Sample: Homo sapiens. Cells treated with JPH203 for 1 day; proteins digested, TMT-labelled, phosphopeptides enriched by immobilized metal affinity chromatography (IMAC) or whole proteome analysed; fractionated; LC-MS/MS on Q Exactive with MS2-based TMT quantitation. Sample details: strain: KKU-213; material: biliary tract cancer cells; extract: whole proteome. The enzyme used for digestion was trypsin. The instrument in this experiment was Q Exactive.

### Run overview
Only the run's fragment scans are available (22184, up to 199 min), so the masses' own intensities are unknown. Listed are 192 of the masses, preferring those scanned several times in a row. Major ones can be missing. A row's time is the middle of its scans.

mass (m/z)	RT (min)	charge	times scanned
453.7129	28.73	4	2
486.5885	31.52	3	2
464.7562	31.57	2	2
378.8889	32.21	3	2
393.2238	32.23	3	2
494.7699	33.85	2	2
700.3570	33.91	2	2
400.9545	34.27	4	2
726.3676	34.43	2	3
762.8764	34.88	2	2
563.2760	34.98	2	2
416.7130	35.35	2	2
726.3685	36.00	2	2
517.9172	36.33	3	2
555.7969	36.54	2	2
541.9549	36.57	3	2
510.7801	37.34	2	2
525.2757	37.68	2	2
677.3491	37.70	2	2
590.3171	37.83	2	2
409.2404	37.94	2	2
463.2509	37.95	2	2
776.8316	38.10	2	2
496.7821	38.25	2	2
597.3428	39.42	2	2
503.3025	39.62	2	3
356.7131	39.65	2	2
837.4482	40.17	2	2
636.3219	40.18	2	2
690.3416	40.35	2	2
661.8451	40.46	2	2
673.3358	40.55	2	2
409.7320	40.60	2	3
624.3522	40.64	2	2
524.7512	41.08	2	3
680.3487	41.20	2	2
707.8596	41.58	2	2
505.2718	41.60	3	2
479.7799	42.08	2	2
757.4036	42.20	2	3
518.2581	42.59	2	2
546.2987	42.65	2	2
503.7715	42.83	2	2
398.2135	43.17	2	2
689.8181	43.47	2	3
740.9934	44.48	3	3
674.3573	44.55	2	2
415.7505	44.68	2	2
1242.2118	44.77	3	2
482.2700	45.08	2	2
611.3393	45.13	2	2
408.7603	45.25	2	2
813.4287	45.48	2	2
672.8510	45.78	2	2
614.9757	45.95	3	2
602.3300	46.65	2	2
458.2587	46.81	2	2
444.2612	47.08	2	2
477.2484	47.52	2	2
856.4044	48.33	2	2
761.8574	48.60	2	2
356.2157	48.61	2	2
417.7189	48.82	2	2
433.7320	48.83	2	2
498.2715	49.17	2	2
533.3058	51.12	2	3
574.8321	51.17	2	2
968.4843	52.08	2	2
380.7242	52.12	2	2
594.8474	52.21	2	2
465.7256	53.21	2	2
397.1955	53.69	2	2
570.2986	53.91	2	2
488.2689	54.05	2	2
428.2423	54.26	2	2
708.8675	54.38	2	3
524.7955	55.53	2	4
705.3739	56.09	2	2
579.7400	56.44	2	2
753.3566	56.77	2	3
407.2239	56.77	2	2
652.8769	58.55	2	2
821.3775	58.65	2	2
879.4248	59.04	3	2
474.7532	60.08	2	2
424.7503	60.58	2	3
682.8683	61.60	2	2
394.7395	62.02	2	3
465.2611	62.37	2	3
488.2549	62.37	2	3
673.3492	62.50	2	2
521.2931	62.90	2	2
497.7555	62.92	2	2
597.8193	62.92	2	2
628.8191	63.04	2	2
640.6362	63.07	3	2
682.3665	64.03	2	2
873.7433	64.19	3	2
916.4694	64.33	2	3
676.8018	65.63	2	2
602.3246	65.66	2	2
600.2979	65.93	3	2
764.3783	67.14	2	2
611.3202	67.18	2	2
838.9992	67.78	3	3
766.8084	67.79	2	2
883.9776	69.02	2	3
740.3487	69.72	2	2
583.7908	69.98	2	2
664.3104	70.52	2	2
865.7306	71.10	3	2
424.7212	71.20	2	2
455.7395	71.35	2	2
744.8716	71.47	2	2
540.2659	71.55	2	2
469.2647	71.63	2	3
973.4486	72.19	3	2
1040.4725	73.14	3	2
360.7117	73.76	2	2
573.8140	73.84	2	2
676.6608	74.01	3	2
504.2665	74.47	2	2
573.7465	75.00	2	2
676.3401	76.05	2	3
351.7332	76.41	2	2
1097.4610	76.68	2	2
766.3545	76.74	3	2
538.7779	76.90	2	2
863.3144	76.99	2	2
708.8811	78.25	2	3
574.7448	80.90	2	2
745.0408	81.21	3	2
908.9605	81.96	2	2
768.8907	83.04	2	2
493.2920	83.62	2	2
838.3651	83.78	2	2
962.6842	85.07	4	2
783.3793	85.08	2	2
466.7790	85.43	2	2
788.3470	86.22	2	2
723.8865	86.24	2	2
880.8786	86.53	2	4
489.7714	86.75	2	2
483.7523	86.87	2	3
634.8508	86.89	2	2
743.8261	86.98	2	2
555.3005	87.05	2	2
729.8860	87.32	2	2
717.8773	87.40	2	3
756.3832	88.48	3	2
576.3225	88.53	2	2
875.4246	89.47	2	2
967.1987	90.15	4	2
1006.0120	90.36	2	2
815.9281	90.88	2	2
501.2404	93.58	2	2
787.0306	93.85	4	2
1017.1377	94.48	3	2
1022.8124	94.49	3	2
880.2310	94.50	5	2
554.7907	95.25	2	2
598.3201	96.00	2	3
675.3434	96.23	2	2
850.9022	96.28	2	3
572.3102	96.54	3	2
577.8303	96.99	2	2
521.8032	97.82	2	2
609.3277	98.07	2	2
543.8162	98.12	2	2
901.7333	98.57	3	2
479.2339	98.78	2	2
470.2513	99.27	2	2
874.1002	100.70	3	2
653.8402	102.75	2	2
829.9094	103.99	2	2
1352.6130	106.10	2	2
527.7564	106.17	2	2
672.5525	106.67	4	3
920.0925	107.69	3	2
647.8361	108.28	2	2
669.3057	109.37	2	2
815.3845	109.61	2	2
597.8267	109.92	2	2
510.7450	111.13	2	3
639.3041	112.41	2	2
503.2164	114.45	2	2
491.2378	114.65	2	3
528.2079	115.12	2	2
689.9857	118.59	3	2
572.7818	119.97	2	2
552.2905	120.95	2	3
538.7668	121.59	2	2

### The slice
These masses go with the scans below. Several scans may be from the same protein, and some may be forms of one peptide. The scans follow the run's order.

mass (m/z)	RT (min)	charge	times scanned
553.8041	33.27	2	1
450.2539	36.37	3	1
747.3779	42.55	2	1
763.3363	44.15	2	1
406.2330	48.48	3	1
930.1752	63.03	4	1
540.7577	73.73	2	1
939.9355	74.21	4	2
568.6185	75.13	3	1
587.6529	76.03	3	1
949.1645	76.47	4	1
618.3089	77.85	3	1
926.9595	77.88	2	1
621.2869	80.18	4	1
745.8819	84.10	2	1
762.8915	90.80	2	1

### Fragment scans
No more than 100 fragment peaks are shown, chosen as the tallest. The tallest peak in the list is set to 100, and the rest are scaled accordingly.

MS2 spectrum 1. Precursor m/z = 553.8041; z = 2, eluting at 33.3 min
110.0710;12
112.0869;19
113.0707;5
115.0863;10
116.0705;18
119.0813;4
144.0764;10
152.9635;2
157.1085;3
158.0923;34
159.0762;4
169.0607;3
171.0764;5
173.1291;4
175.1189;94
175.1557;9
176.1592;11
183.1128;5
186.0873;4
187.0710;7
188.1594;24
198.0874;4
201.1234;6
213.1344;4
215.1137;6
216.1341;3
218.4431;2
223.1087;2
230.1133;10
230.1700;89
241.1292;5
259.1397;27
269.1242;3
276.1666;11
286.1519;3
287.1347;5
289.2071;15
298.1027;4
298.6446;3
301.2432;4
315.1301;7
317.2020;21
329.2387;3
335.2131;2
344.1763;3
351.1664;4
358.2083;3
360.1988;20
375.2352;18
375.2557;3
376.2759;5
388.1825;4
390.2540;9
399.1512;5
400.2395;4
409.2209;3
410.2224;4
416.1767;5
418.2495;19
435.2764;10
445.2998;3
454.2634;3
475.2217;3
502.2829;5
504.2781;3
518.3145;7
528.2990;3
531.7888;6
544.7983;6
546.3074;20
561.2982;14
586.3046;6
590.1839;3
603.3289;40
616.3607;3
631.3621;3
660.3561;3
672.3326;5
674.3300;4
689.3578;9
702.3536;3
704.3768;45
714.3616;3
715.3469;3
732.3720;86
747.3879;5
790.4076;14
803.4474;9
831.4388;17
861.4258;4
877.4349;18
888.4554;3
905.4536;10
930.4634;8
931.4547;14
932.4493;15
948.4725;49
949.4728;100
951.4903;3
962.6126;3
Peptide: [+229.1629]-STQGEVTR
Certainty: 0.99
From: Intercellular adhesion molecule 1 (ICAM1, P05362)
Fragment annotation:
- R-NH3 immonium, 112.0869
- y1-H2O, 157.1085
- y1-NH3, 158.0923
- internal-GE-CO, 159.0762
- internal-GE-H2O, 169.0607
- internal-VT-CO, 173.1291
- y1, 175.1189
- internal-VT-H2O, 183.1128
- internal-QG, 186.0873
- internal-GE, 187.0710
- internal-VT, 201.1234
- internal-TQ, 230.1133
- whole tag, 230.1700
- y2-NH3, 259.1397
- internal-TQG-H2O, 269.1242
- y2, 276.1666
- internal-TQG, 287.1347
- a1, 289.2071
- internal-QGE, 315.1301
- b1, 317.2020
- y3-NH3, 358.2083
- y3, 375.2352
- a2, 390.2540
- b2-H2O, 400.2395
- internal-TQGE, 416.1767
- b2, 418.2495
- y4, 504.2781
- a3, 518.3145
- b3-H2O, 528.2990
- parent-H2O^2, 544.7983
- b3, 546.3074
- y5, 561.2982
- b4-NH3, 586.3046
- b4, 603.3289
- y6-NH3, 672.3326
- y6, 689.3578
- a5, 704.3768
- b5-H2O, 714.3616
- b5-NH3, 715.3469
- b5, 732.3720
- y7, 790.4076
- a6, 803.4474
- b6, 831.4388

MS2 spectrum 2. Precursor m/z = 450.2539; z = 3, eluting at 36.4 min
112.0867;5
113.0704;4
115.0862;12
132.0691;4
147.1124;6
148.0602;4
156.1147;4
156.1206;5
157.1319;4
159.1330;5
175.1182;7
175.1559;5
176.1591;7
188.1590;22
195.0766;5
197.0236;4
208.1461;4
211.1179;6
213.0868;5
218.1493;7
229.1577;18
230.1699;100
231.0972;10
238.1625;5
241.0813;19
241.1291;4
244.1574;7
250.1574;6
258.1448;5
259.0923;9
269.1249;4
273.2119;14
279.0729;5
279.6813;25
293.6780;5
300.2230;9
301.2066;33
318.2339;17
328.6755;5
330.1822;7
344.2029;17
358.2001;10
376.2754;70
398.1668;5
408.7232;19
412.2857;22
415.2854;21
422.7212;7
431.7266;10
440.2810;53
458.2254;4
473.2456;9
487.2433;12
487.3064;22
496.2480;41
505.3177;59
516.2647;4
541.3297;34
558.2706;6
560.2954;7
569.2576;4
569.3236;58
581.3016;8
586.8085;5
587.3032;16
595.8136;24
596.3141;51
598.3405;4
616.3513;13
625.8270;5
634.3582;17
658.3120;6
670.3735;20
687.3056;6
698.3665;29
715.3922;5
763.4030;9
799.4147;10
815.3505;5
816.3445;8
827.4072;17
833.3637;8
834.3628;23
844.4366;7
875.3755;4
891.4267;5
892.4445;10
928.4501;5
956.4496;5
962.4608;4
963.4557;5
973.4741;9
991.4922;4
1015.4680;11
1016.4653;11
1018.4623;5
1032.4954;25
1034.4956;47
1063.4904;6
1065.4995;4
Peptide: [+229.1629]-AREEEEK[+229.1629]
Certainty: 0.85
Other candidates: something unlisted, probability 0.15
Fragment annotation:
- R-NH3 immonium, 112.0867
- b2^2, 229.1577
- whole tag, 230.1699
- y2-H2O^2, 244.1574
- a1, 273.2119
- b3^2, 293.6780
- b1, 301.2066
- b4^2, 358.2001
- y1, 376.2754
- b5^2, 422.7212
- b2-NH3, 440.2810
- b6^2, 487.2433
- y2-H2O, 487.3064
- y2, 505.3177
- y6-NH3^2, 516.2647
- b3-NH3, 569.3236
- y3-H2O, 616.3513
- y3, 634.3582
- b4-NH3, 698.3665
- b4, 715.3922
- y4, 763.4030
- b5-NH3, 827.4072
- b5, 844.4366
- y5, 892.4445
- b6-NH3, 956.4496
- b6, 973.4741

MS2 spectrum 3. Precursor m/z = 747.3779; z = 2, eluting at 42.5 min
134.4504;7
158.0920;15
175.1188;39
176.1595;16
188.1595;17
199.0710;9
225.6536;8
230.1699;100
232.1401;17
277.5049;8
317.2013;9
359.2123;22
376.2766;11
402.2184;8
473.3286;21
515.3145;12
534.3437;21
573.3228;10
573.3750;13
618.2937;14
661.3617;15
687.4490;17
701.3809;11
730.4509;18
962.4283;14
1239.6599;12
Peptide: not identified

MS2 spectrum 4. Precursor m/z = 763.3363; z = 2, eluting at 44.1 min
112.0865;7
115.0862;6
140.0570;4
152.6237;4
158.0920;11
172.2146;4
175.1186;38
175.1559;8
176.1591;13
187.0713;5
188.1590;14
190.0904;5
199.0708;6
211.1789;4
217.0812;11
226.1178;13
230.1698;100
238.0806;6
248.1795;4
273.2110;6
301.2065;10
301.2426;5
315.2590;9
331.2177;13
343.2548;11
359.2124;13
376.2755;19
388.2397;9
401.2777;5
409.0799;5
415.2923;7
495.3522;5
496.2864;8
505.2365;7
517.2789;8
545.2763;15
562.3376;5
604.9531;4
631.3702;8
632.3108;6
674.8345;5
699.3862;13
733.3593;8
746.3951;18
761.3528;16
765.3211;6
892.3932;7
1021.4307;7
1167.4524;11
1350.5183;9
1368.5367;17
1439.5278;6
Peptide: [+229.1629]-EGESEMEGGSER
Certainty: 0.99
From: Transcription elongation factor A protein-like 4 (TCEAL4, Q96EI5)
Fragment annotation:
- R-NH3 immonium, 112.0865
- y1-NH3, 158.0920
- y1, 175.1186
- whole tag, 230.1698
- a1, 331.2177
- b1, 359.2124
- a2, 388.2397
- y5, 505.2365
- a3, 517.2789
- b3, 545.2763
- b4, 632.3108
- a5, 733.3593
- b5, 761.3528
- y7, 765.3211
- b6, 892.3932
- b7, 1021.4307
- y11, 1167.4524

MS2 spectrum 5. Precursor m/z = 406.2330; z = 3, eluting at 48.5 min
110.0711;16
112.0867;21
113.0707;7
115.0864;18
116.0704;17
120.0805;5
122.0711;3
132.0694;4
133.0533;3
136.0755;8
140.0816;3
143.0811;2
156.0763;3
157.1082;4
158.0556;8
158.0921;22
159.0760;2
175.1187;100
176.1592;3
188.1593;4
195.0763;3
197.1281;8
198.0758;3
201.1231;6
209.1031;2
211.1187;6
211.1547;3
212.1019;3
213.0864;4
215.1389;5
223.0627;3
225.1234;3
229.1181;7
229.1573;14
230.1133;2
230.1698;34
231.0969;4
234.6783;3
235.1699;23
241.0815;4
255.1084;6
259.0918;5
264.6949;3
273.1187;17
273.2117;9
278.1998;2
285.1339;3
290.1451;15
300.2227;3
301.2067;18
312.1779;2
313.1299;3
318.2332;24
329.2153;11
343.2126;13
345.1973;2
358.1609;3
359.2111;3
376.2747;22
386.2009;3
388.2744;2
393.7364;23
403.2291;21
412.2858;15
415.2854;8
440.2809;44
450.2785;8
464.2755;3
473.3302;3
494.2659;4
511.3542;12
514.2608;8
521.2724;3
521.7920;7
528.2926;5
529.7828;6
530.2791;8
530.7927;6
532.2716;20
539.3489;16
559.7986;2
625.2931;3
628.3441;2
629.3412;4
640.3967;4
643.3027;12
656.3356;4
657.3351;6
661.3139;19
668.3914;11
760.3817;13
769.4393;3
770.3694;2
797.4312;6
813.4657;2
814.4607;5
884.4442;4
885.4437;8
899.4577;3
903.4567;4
Peptide: [+229.1629]-ARVEELDR
Certainty: 0.99
From: Structural maintenance of chromosomes protein 3 (SMC3, Q9UQE7)
Fragment annotation:
- R-NH3 immonium, 112.0867
- y1-H2O, 157.1082
- y1-NH3, 158.0921
- y1, 175.1187
- internal-VE-CO, 201.1231
- internal-VE, 229.1181
- b2^2, 229.1573
- whole tag, 230.1698
- internal-EE-CO, 231.0969
- internal-EE-H2O, 241.0815
- internal-EE, 259.0918
- y2-NH3, 273.1187
- a1, 273.2117
- y2, 290.1451
- b1, 301.2067
- b4^2, 343.2126
- internal-VEE, 358.1609
- y3-NH3, 386.2009
- y3, 403.2291
- b2-NH3, 440.2809
- b6^2, 464.2755
- y4-H2O, 514.2608
- b7^2, 521.7920
- y4, 532.2716
- b3-NH3, 539.3489
- y5-H2O, 643.3027
- y5, 661.3139
- b4-NH3, 668.3914
- y6, 760.3817
- b5-NH3, 797.4312
- b5, 814.4607
- y7-NH3, 899.4577

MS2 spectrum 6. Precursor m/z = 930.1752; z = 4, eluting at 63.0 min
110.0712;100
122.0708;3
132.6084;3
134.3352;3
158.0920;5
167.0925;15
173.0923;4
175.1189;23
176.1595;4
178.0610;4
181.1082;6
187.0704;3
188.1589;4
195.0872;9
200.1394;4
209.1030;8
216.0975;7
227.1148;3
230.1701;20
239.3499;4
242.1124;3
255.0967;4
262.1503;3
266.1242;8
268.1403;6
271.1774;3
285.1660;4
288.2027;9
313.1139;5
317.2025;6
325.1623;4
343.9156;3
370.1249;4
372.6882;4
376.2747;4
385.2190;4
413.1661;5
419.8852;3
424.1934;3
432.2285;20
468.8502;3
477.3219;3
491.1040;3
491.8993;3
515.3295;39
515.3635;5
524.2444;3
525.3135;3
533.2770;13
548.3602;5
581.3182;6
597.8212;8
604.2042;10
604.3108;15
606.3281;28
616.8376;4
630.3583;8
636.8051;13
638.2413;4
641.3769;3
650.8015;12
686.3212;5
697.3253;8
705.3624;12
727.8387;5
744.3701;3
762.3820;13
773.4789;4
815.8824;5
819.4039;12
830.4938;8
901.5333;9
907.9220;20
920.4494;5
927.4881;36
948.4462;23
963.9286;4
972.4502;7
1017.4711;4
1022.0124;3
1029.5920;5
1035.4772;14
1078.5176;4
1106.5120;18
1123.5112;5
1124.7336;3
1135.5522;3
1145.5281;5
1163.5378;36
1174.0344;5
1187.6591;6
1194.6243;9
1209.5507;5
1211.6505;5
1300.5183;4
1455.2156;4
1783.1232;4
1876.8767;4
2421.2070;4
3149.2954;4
Peptide: [+229.1629]-SDTATGGESAGHATSSQEPSGC[+57.0215]SDQRPAEDLNIR
Certainty: 0.99
From: UBX domain-containing protein 4 (UBXN4, Q92575)
Fragment annotation:
- H immonium, 110.0712
- y1-NH3, 158.0920
- internal-GH-CO, 167.0925
- internal-TA, 173.0923
- y1, 175.1189
- internal-HA-CO, 181.1082
- internal-GE, 187.0704
- internal-GH, 195.0872
- internal-HA, 209.1030
- internal-SQ, 216.0975
- whole tag, 230.1701
- internal-PSG, 242.1124
- internal-AGH, 266.1242
- y2-NH3, 271.1774
- internal-QR, 285.1660
- y2, 288.2027
- b1, 317.2025
- y3-NH3, 385.2190
- internal-PAED, 413.1661
- b2, 432.2285
- y4, 515.3295
- b3, 533.2770
- internal-PSGC[+57.0215]SD, 604.2042
- b4, 604.3108
- y10^2, 606.3281
- y5, 630.3583
- b12^2, 650.8015
- b13^2, 686.3212
- b5, 705.3624
- b14-H2O^2, 727.8387
- b6-H2O, 744.3701
- b6, 762.3820
- y14^2, 815.8824
- b7, 819.4039
- y16^2, 907.9220
- a8, 920.4494
- y8, 927.4881
- b8, 948.4462
- y17-NH3^2, 963.9286
- y17^2, 972.4502
- b9-H2O, 1017.4711
- b9, 1035.4772
- a10, 1078.5176
- b10, 1106.5120
- y20^2, 1123.5112
- b11-H2O, 1145.5281
- b11, 1163.5378
- y21^2, 1174.0344
- y10-NH3, 1194.6243
- y22^2, 1209.5507
- y10, 1211.6505

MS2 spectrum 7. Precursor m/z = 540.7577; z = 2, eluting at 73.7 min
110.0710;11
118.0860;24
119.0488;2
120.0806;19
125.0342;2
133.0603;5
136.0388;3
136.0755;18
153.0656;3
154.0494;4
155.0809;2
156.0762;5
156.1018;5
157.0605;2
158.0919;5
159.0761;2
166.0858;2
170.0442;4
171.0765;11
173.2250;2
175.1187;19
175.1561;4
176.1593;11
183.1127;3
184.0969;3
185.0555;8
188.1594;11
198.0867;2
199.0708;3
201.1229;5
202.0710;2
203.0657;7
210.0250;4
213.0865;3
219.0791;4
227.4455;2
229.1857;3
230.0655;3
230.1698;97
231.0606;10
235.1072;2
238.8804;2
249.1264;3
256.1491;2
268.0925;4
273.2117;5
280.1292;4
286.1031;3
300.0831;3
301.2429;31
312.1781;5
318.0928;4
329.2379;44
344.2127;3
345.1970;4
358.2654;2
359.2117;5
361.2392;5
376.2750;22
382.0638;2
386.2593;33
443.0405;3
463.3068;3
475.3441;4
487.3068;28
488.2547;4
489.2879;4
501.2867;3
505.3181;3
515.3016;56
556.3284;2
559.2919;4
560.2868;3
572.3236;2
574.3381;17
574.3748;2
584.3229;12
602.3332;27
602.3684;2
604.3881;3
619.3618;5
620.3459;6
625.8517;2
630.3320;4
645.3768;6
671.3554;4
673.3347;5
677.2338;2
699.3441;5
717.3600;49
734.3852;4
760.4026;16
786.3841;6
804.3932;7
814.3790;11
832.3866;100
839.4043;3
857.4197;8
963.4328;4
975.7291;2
Peptide: [+229.1629]-VGESN[+0.9840]N[+0.9840]MV
Certainty: 0.99
From: Vesicle transport protein GOT1B (GOLT1B, Q9Y3E0)
Fragment annotation:
- y1, 118.0860
- internal-SN[+0.9840]-H2O, 185.0555
- internal-SN[+0.9840], 203.0657
- whole tag, 230.1698
- internal-N[+0.9840]N[+0.9840], 231.0606
- y2, 249.1264
- internal-SN[+0.9840]N[+0.9840]-H2O, 300.0831
- a1, 301.2429
- internal-SN[+0.9840]N[+0.9840], 318.0928
- b1, 329.2379
- a2, 358.2654
- b2, 386.2593
- a3, 487.3068
- b3, 515.3016
- a4, 574.3381
- b4-H2O, 584.3229
- b4, 602.3332
- b5-H2O, 699.3441
- b5, 717.3600
- a6, 804.3932
- b6-H2O, 814.3790
- b6, 832.3866
- b7, 963.4328

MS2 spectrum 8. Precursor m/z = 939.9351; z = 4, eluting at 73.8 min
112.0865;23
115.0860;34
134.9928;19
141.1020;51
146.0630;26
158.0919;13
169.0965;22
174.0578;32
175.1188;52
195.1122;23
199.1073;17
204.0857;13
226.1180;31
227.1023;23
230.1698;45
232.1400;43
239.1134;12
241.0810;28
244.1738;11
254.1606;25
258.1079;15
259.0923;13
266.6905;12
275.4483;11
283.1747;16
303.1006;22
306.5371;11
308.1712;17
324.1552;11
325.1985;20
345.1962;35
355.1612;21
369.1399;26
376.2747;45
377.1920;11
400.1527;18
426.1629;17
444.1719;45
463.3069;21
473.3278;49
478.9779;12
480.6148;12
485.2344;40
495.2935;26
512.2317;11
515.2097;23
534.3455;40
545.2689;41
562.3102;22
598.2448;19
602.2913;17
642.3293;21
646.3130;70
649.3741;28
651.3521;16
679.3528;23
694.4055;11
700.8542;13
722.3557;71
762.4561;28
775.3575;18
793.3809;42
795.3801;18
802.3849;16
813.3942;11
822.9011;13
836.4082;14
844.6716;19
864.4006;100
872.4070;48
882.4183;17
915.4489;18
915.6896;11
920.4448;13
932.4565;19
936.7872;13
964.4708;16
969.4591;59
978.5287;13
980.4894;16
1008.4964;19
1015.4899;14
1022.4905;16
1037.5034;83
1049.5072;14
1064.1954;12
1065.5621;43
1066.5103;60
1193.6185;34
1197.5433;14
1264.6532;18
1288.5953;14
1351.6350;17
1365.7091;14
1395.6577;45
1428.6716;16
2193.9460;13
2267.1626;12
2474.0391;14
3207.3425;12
Peptide: [+42.0106]-MEPAPARS[+79.9663]PRPQQDPARPQEPTMPPPETPSEGR
Certainty: 0.99
From: Protein PML (PML, P29590)
Fragment annotation:
- R-NH3 immonium, 112.0865
- a1, 146.0630
- y1-NH3, 158.0919
- b1, 174.0578
- y1, 175.1188
- y2, 232.1400
- b2, 303.1006
- internal-PPE, 324.1552
- internal-PAR, 325.1985
- internal-PQE, 355.1612
- b3, 400.1527
- y9^2, 485.2344
- internal-PETPS, 512.2317
- y5, 545.2689
- y6, 646.3130
- internal-PARPQE, 679.3528
- internal-PRPQQD, 722.3557
- y7, 775.3575
- b14-H3PO4^2, 793.3809
- b7, 795.3801
- b8-H3PO4, 864.4006
- y8, 872.4070
- parent-H3PO4^4, 915.4489
- y25^3, 932.4565
- y9, 969.4591
- y19^2, 1037.5034
- y10, 1066.5103
- y11, 1197.5433
- y13, 1395.6577

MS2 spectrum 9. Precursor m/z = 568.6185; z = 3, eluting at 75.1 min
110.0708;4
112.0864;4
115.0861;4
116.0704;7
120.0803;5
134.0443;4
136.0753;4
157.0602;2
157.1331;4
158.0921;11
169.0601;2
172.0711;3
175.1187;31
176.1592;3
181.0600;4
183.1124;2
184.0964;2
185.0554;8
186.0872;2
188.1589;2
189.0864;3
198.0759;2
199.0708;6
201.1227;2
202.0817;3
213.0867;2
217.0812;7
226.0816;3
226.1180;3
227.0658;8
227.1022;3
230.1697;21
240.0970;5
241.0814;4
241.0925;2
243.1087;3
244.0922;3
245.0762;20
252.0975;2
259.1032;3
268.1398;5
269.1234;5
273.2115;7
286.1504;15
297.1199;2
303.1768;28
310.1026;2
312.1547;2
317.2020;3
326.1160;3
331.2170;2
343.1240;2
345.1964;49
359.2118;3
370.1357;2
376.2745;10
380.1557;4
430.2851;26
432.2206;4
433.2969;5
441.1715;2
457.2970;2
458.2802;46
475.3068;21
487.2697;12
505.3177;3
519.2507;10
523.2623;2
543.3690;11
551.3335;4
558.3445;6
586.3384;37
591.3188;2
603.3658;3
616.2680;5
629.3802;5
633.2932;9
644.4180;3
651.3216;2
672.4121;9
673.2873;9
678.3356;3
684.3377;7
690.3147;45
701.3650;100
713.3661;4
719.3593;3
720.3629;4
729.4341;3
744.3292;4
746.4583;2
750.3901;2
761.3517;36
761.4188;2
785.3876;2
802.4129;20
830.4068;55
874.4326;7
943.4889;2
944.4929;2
Peptide: [+229.1629]-DLQDELAGNSEQR
Certainty: 0.99
From: Structural maintenance of chromosomes protein 3 (SMC3, Q9UQE7)
Fragment annotation:
- R-NH3 immonium, 112.0864
- y1-NH3, 158.0921
- internal-GN, 172.0711
- y1, 175.1187
- internal-SE-CO, 189.0864
- internal-SE-H2O, 199.0708
- internal-NS, 202.0817
- internal-SE, 217.0812
- internal-DE-H2O, 227.0658
- whole tag, 230.1697
- internal-GNS-H2O, 241.0925
- internal-AGN, 243.1087
- internal-QD, 244.0922
- internal-DE, 245.0762
- internal-GNS, 259.1032
- y2-NH3, 286.1504
- y2, 303.1768
- a1, 317.2020
- b1, 345.1964
- a2, 430.2851
- y3, 432.2206
- b2, 458.2802
- y4, 519.2507
- a3, 558.3445
- b3, 586.3384
- y5-NH3, 616.2680
- y5, 633.2932
- y6-NH3, 673.2873
- b4-NH3, 684.3377
- y6, 690.3147
- b4, 701.3650
- y7-NH3, 744.3292
- y7, 761.3517
- a5, 802.4129
- b5, 830.4068
- y8, 874.4326
- b6, 943.4889
- b6 isotope, 944.4929

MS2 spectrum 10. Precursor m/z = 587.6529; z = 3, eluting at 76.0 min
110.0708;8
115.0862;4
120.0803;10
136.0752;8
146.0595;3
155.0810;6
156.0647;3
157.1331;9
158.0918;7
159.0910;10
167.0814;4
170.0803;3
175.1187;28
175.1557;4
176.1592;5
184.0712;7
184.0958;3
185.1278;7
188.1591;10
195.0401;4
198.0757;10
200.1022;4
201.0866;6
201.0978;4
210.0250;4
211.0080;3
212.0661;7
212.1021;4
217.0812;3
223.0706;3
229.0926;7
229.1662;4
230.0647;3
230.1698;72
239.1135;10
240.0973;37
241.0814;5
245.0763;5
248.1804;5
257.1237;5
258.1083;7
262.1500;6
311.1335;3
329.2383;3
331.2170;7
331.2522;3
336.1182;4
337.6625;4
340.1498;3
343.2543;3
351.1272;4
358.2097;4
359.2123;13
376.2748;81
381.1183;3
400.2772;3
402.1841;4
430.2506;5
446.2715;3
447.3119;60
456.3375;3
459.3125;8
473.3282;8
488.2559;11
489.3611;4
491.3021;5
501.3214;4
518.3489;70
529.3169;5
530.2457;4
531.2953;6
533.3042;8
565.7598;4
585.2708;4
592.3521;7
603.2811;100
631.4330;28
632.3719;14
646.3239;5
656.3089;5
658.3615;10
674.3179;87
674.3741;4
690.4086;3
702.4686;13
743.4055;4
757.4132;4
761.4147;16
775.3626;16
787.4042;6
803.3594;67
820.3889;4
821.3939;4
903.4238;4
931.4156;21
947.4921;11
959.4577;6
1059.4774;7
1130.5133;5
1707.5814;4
Peptide: [+229.1629]-EEN[+0.9840]AEQQALAAK[+229.1629]
Certainty: 0.99
From: Structural maintenance of chromosomes protein 3 (SMC3, Q9UQE7)
Fragment annotation:
- internal-AL-CO, 157.1331
- internal-AL, 185.1278
- internal-QA, 200.1022
- internal-AE, 201.0866
- internal-EN[+0.9840]-CO, 217.0812
- whole tag, 230.1698
- internal-EQ-H2O, 240.0973
- internal-EN[+0.9840], 245.0763
- internal-QQ, 257.1237
- internal-EQ, 258.1083
- a1, 331.2170
- b1, 359.2123
- y1, 376.2748
- y2, 447.3119
- b2, 488.2559
- y3-NH3, 501.3214
- y3, 518.3489
- b3-H2O, 585.2708
- b3, 603.2811
- y4, 631.4330
- a4, 646.3239
- b4-H2O, 656.3089
- b4, 674.3179
- y5, 702.4686
- a5, 775.3626
- b5, 803.3594
- a6, 903.4238
- b6, 931.4156
- b7, 1059.4774
- b8, 1130.5133

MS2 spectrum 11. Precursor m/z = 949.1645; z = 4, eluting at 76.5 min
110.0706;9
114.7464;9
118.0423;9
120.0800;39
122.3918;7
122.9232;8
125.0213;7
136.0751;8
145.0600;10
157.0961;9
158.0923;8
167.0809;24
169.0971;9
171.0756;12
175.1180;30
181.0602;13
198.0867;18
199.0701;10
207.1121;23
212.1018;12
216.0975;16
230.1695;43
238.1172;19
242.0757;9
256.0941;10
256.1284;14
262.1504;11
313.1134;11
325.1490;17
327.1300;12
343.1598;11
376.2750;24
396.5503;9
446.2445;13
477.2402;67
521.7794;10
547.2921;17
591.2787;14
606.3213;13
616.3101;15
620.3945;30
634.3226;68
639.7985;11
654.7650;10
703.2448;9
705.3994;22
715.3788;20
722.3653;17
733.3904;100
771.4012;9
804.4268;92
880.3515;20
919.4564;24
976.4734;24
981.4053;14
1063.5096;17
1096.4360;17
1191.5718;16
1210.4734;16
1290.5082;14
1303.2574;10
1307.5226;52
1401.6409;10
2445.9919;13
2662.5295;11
Peptide: [+229.1629]-SETSVAN[+0.9840]GSQSESSVSTPSASFEPNN[+0.9840]TC[+57.0215]ENSQSR
Certainty: 0.95
From: UBX domain-containing protein 4 (UBXN4, Q92575)
Fragment annotation:
- F immonium, 120.0800
- internal-GS, 145.0600
- y1-NH3, 158.0923
- y1, 175.1180
- internal-SQ-H2O, 198.0867
- internal-PN, 212.1018
- internal-SQ, 216.0975
- whole tag, 230.1695
- internal-PSA-H2O, 238.1172
- internal-PSA, 256.1284
- y2, 262.1504
- internal-PNN[+0.9840], 327.1300
- internal-VAN[+0.9840]G, 343.1598
- b2, 446.2445
- y4, 477.2402
- b3, 547.2921
- y5, 591.2787
- b4-H2O, 616.3101
- b4, 634.3226
- a5, 705.3994
- b5-H2O, 715.3788
- b5, 733.3904
- b6, 804.4268
- y7, 880.3515
- b7, 919.4564
- b8, 976.4734
- y8, 981.4053
- b9, 1063.5096
- y9, 1096.4360
- b10, 1191.5718
- y10, 1210.4734
- y11-NH3, 1290.5082
- y11, 1307.5226

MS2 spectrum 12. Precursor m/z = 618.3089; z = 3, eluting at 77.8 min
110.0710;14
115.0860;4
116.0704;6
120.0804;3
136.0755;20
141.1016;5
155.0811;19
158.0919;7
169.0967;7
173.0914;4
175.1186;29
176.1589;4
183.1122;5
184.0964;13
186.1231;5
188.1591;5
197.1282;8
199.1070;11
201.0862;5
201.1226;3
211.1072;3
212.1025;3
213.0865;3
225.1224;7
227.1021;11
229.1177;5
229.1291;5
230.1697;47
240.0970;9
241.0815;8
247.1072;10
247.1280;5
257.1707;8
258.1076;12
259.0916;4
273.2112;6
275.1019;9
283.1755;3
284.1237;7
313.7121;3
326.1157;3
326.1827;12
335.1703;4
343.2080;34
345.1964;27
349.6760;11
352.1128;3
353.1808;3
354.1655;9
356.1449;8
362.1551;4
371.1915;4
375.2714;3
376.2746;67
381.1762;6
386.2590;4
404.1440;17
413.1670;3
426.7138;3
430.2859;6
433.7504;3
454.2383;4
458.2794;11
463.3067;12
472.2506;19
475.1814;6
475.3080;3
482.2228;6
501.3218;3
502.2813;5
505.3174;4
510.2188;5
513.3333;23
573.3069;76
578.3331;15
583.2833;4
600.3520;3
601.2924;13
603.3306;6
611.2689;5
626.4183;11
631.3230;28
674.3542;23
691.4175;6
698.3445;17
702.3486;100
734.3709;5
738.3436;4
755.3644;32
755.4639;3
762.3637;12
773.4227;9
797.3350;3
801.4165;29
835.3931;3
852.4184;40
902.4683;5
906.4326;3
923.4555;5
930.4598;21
Peptide: [+229.1629]-DLDEVEAPGPEEPAR
Certainty: 0.99
From: Actin remodeling regulator NHS (NHS, Q6T4R5)
Fragment annotation:
- internal-AP-CO, 141.1016
- internal-PG, 155.0811
- y1-NH3, 158.0919
- internal-AP, 169.0967
- internal-EA-CO, 173.0914
- y1, 175.1186
- internal-PE-CO, 199.1070
- internal-EA, 201.0862
- internal-LD-CO, 201.1226
- internal-PE, 227.1021
- internal-LD, 229.1177
- y2-NH3, 229.1291
- whole tag, 230.1697
- internal-EE-H2O, 241.0815
- internal-EE, 259.0916
- internal-GPE, 284.1237
- y3-NH3, 326.1827
- y3, 343.2080
- b1, 345.1964
- y6^2, 349.6760
- internal-PEE, 356.1449
- internal-PGPE, 381.1762
- internal-GPEE, 413.1670
- y8^2, 426.7138
- a2, 430.2859
- y4-H2O, 454.2383
- b2, 458.2794
- y4, 472.2506
- internal-PGPEE, 510.2188
- b3, 573.3069
- y5-H2O, 583.2833
- y5, 601.2924
- a4, 674.3542
- y6, 698.3445
- b4, 702.3486
- y7-NH3, 738.3436
- y7, 755.3644
- a5, 773.4227
- b5, 801.4165
- y8-NH3, 835.3931
- y8, 852.4184
- a6, 902.4683
- y9-NH3, 906.4326
- y9, 923.4555
- b6, 930.4598

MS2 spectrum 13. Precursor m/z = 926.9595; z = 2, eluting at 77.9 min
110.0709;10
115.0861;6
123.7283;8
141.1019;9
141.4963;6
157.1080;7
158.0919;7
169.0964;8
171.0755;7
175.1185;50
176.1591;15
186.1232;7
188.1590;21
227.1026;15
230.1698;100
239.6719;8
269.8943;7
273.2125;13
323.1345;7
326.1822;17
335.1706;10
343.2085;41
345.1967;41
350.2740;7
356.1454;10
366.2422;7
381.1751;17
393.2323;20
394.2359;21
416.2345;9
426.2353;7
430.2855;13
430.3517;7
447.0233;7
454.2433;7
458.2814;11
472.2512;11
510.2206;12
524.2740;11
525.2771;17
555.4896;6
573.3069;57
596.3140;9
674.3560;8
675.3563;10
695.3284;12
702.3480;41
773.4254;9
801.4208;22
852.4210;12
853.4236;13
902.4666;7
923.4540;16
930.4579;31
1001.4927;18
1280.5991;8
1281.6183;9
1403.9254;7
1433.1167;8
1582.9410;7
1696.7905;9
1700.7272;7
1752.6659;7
The same neutral mass as scan 12, at another charge and at about the same time. The peaks in common include that scan's b4, b5, b6, y1, y3, y4, y8 and y9.
Peptide: [+229.1629]-DLDEVEAPGPEEPAR
Certainty: 0.99
From: Actin remodeling regulator NHS (NHS, Q6T4R5)
Fragment annotation:
- internal-AP-CO, 141.1019
- y1-H2O, 157.1080
- y1-NH3, 158.0919
- internal-AP, 169.0964
- y1, 175.1185
- internal-PE, 227.1026
- whole tag, 230.1698
- y3-NH3, 326.1822
- y3, 343.2085
- b1, 345.1967
- internal-PEE, 356.1454
- internal-PGPE, 381.1751
- a2, 430.2855
- y4-H2O, 454.2433
- b2, 458.2814
- y4, 472.2512
- internal-PGPEE, 510.2206
- b3, 573.3069
- a4, 674.3560
- b4, 702.3480
- a5, 773.4254
- b5, 801.4208
- y8, 852.4210
- a6, 902.4666
- y9, 923.4540
- b6, 930.4579
- b7, 1001.4927
- y12, 1280.5991

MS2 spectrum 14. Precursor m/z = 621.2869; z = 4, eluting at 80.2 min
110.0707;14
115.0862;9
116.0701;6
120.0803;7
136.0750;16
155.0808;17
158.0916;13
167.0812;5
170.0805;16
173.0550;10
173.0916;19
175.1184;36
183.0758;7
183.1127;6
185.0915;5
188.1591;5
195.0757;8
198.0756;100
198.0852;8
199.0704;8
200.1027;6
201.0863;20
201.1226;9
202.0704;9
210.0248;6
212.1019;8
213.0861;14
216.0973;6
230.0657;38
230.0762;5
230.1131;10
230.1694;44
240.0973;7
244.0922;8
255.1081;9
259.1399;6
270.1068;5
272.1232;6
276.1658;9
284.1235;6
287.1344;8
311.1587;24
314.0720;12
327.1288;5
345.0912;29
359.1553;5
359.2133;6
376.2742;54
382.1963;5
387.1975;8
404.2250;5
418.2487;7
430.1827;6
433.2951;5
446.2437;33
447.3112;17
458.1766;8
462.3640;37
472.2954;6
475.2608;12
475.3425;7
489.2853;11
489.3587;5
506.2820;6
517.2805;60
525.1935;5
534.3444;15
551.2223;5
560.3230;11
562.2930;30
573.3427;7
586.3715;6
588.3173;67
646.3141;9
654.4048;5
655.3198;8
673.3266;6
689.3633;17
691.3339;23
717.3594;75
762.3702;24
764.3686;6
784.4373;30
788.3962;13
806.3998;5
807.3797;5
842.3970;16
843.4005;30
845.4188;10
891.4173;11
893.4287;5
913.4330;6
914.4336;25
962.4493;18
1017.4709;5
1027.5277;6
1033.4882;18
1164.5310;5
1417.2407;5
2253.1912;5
Peptide: [+229.1629]-SEAAEAGN[+0.9840]GAETMAAEAESAQTR
Certainty: 0.90
From: A-kinase anchor protein 8 (AKAP8, O43823)
Fragment annotation:
- y1-NH3, 158.0916
- y1, 175.1184
- internal-GN[+0.9840]G, 230.0762
- whole tag, 230.1694
- internal-AGN[+0.9840], 244.0922
- y2-NH3, 259.1399
- internal-EAA, 272.1232
- y2, 276.1658
- internal-SAQ, 287.1344
- internal-GAET, 359.1553
- y3-NH3, 387.1975
- y3, 404.2250
- a2, 418.2487
- b2, 446.2437
- y4, 475.2608
- a3, 489.2853
- b3, 517.2805
- a4, 560.3230
- y5, 562.2930
- b4, 588.3173
- y6-H2O, 673.3266
- a5, 689.3633
- y6, 691.3339
- b5, 717.3594
- y7, 762.3702
- b6, 788.3962
- b7, 845.4188
- y8, 891.4173
- y9, 962.4493
- b9, 1017.4709
- y10, 1033.4882
- y11, 1164.5310

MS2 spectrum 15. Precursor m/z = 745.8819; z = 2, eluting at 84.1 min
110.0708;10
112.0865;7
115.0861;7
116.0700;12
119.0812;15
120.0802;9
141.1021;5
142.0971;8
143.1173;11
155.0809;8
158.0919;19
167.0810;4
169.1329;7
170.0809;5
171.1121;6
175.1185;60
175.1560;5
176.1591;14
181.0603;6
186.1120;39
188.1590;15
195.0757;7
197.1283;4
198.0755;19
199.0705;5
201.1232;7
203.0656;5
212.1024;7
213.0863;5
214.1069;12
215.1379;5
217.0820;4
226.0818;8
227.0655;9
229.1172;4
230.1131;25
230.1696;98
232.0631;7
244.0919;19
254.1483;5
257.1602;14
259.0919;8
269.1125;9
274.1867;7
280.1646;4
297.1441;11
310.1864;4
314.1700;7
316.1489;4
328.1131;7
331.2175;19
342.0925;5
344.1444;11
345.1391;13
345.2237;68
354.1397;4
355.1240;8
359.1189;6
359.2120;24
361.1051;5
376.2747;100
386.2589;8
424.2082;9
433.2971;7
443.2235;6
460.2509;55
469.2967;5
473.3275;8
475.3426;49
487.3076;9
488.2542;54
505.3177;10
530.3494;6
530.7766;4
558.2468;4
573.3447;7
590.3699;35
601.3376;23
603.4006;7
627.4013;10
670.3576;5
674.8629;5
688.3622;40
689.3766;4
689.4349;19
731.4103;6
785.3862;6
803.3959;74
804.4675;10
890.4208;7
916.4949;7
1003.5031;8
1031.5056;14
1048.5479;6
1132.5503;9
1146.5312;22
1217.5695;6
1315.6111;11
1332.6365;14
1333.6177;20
Peptide: [+229.1629]-EESIS[+79.9663]LM[+15.9949]K[+229.1629]
Certainty: 0.30
Other candidates: something unlisted, probability 0.70
From: Structural maintenance of chromosomes protein 3 (SMC3, Q9UQE7), if the peptide is right
Fragment annotation:
- whole tag, 230.1696
- a1, 331.2175
- b1, 359.2120
- y1, 376.2747
- b2, 488.2542
- b4-H2O, 670.3576
- b4, 688.3622
- y4-H2O, 785.3862
- y4, 803.3959
- y6, 1003.5031
- y7, 1132.5503

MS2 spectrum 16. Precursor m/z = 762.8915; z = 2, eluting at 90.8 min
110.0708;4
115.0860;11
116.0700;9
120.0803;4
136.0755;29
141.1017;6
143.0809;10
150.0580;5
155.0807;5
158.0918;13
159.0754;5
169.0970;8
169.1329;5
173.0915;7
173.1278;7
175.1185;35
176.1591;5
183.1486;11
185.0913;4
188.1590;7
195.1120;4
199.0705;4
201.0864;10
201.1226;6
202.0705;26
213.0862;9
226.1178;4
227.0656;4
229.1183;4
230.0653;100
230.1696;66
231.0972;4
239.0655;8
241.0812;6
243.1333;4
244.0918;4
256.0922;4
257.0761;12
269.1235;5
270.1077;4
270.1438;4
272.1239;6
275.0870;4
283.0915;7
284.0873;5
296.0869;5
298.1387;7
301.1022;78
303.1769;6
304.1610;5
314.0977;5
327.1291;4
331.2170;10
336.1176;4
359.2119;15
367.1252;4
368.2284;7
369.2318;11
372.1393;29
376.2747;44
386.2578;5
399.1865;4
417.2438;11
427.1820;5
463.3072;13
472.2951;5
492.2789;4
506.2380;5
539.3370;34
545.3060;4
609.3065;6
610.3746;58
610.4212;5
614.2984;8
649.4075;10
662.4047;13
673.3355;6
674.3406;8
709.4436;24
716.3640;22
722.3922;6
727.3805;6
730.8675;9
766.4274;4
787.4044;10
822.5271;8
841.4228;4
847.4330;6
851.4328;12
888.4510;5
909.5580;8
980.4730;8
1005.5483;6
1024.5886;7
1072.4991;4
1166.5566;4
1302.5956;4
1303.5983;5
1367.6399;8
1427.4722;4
Peptide: [+229.1629]-EYSIEEIEAGR
Certainty: 0.90
From: Dysferlin (DYSF, O75923)
Fragment annotation:
- Y immonium, 136.0755
- y1-NH3, 158.0918
- y1, 175.1185
- whole tag, 230.1696
- y3, 303.1769
- a1, 331.2170
- b1, 359.2119
- y5, 545.3060
- b3, 609.3065
- y6, 674.3406
- b4, 722.3922
- b5, 851.4328
- b6, 980.4730
- y10, 1166.5566

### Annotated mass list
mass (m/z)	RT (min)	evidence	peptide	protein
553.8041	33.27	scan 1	[+229.1629]-STQGEVTR	ICAM1
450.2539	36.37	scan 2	[+229.1629]-AREEEEK[+229.1629]	-
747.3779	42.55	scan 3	unlabelled	-
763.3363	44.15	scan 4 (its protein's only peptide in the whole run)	[+229.1629]-EGESEMEGGSER	TCEAL4 (rests on one peptide)
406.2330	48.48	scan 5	[+229.1629]-ARVEELDR	SMC3
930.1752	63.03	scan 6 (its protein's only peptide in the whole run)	[+229.1629]-SDTATGGESAGHATSSQEPSGC[+57.0215]SDQRPAEDLNIR	UBXN4 (rests on one peptide)
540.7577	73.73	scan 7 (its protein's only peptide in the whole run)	[+229.1629]-VGESN[+0.9840]N[+0.9840]MV	GOLT1B (rests on one peptide)
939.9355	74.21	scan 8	[+42.0106]-MEPAPARS[+79.9663]PRPQQDPARPQEPTMPPPETPSEGR	PML
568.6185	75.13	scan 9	[+229.1629]-DLQDELAGNSEQR	SMC3
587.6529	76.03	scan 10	[+229.1629]-EEN[+0.9840]AEQQALAAK[+229.1629]	SMC3
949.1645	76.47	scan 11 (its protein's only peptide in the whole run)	[+229.1629]-SETSVAN[+0.9840]GSQSESSVSTPSASFEPNN[+0.9840]TC[+57.0215]ENSQSR	UBXN4 (rests on one peptide)
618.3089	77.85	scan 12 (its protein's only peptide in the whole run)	[+229.1629]-DLDEVEAPGPEEPAR	NHS (rests on one peptide)
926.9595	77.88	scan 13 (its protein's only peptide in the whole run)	[+229.1629]-DLDEVEAPGPEEPAR	NHS (rests on one peptide)
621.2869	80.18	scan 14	[+229.1629]-SEAAEAGN[+0.9840]GAETMAAEAESAQTR	AKAP8
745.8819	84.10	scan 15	[+229.1629]-EESIS[+79.9663]LM[+15.9949]K[+229.1629] (only a guess)	SMC3, if the peptide is right
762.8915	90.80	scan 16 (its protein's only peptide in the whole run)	[+229.1629]-EYSIEEIEAGR	DYSF (rests on one peptide)

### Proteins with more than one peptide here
- Scans 5, 9 and 10: 3 peptides of Structural maintenance of chromosomes protein 3 (SMC3, Q9UQE7). These scans cover residues 311-323, 446-453 and 475-486 of its 1217 residues. Scan 15 may belong here too.
- Scans 6 and 11: 2 peptides of UBX domain-containing protein 4 (UBXN4, Q92575). These scans cover residues 117-150 and 165-198 of its 508 residues.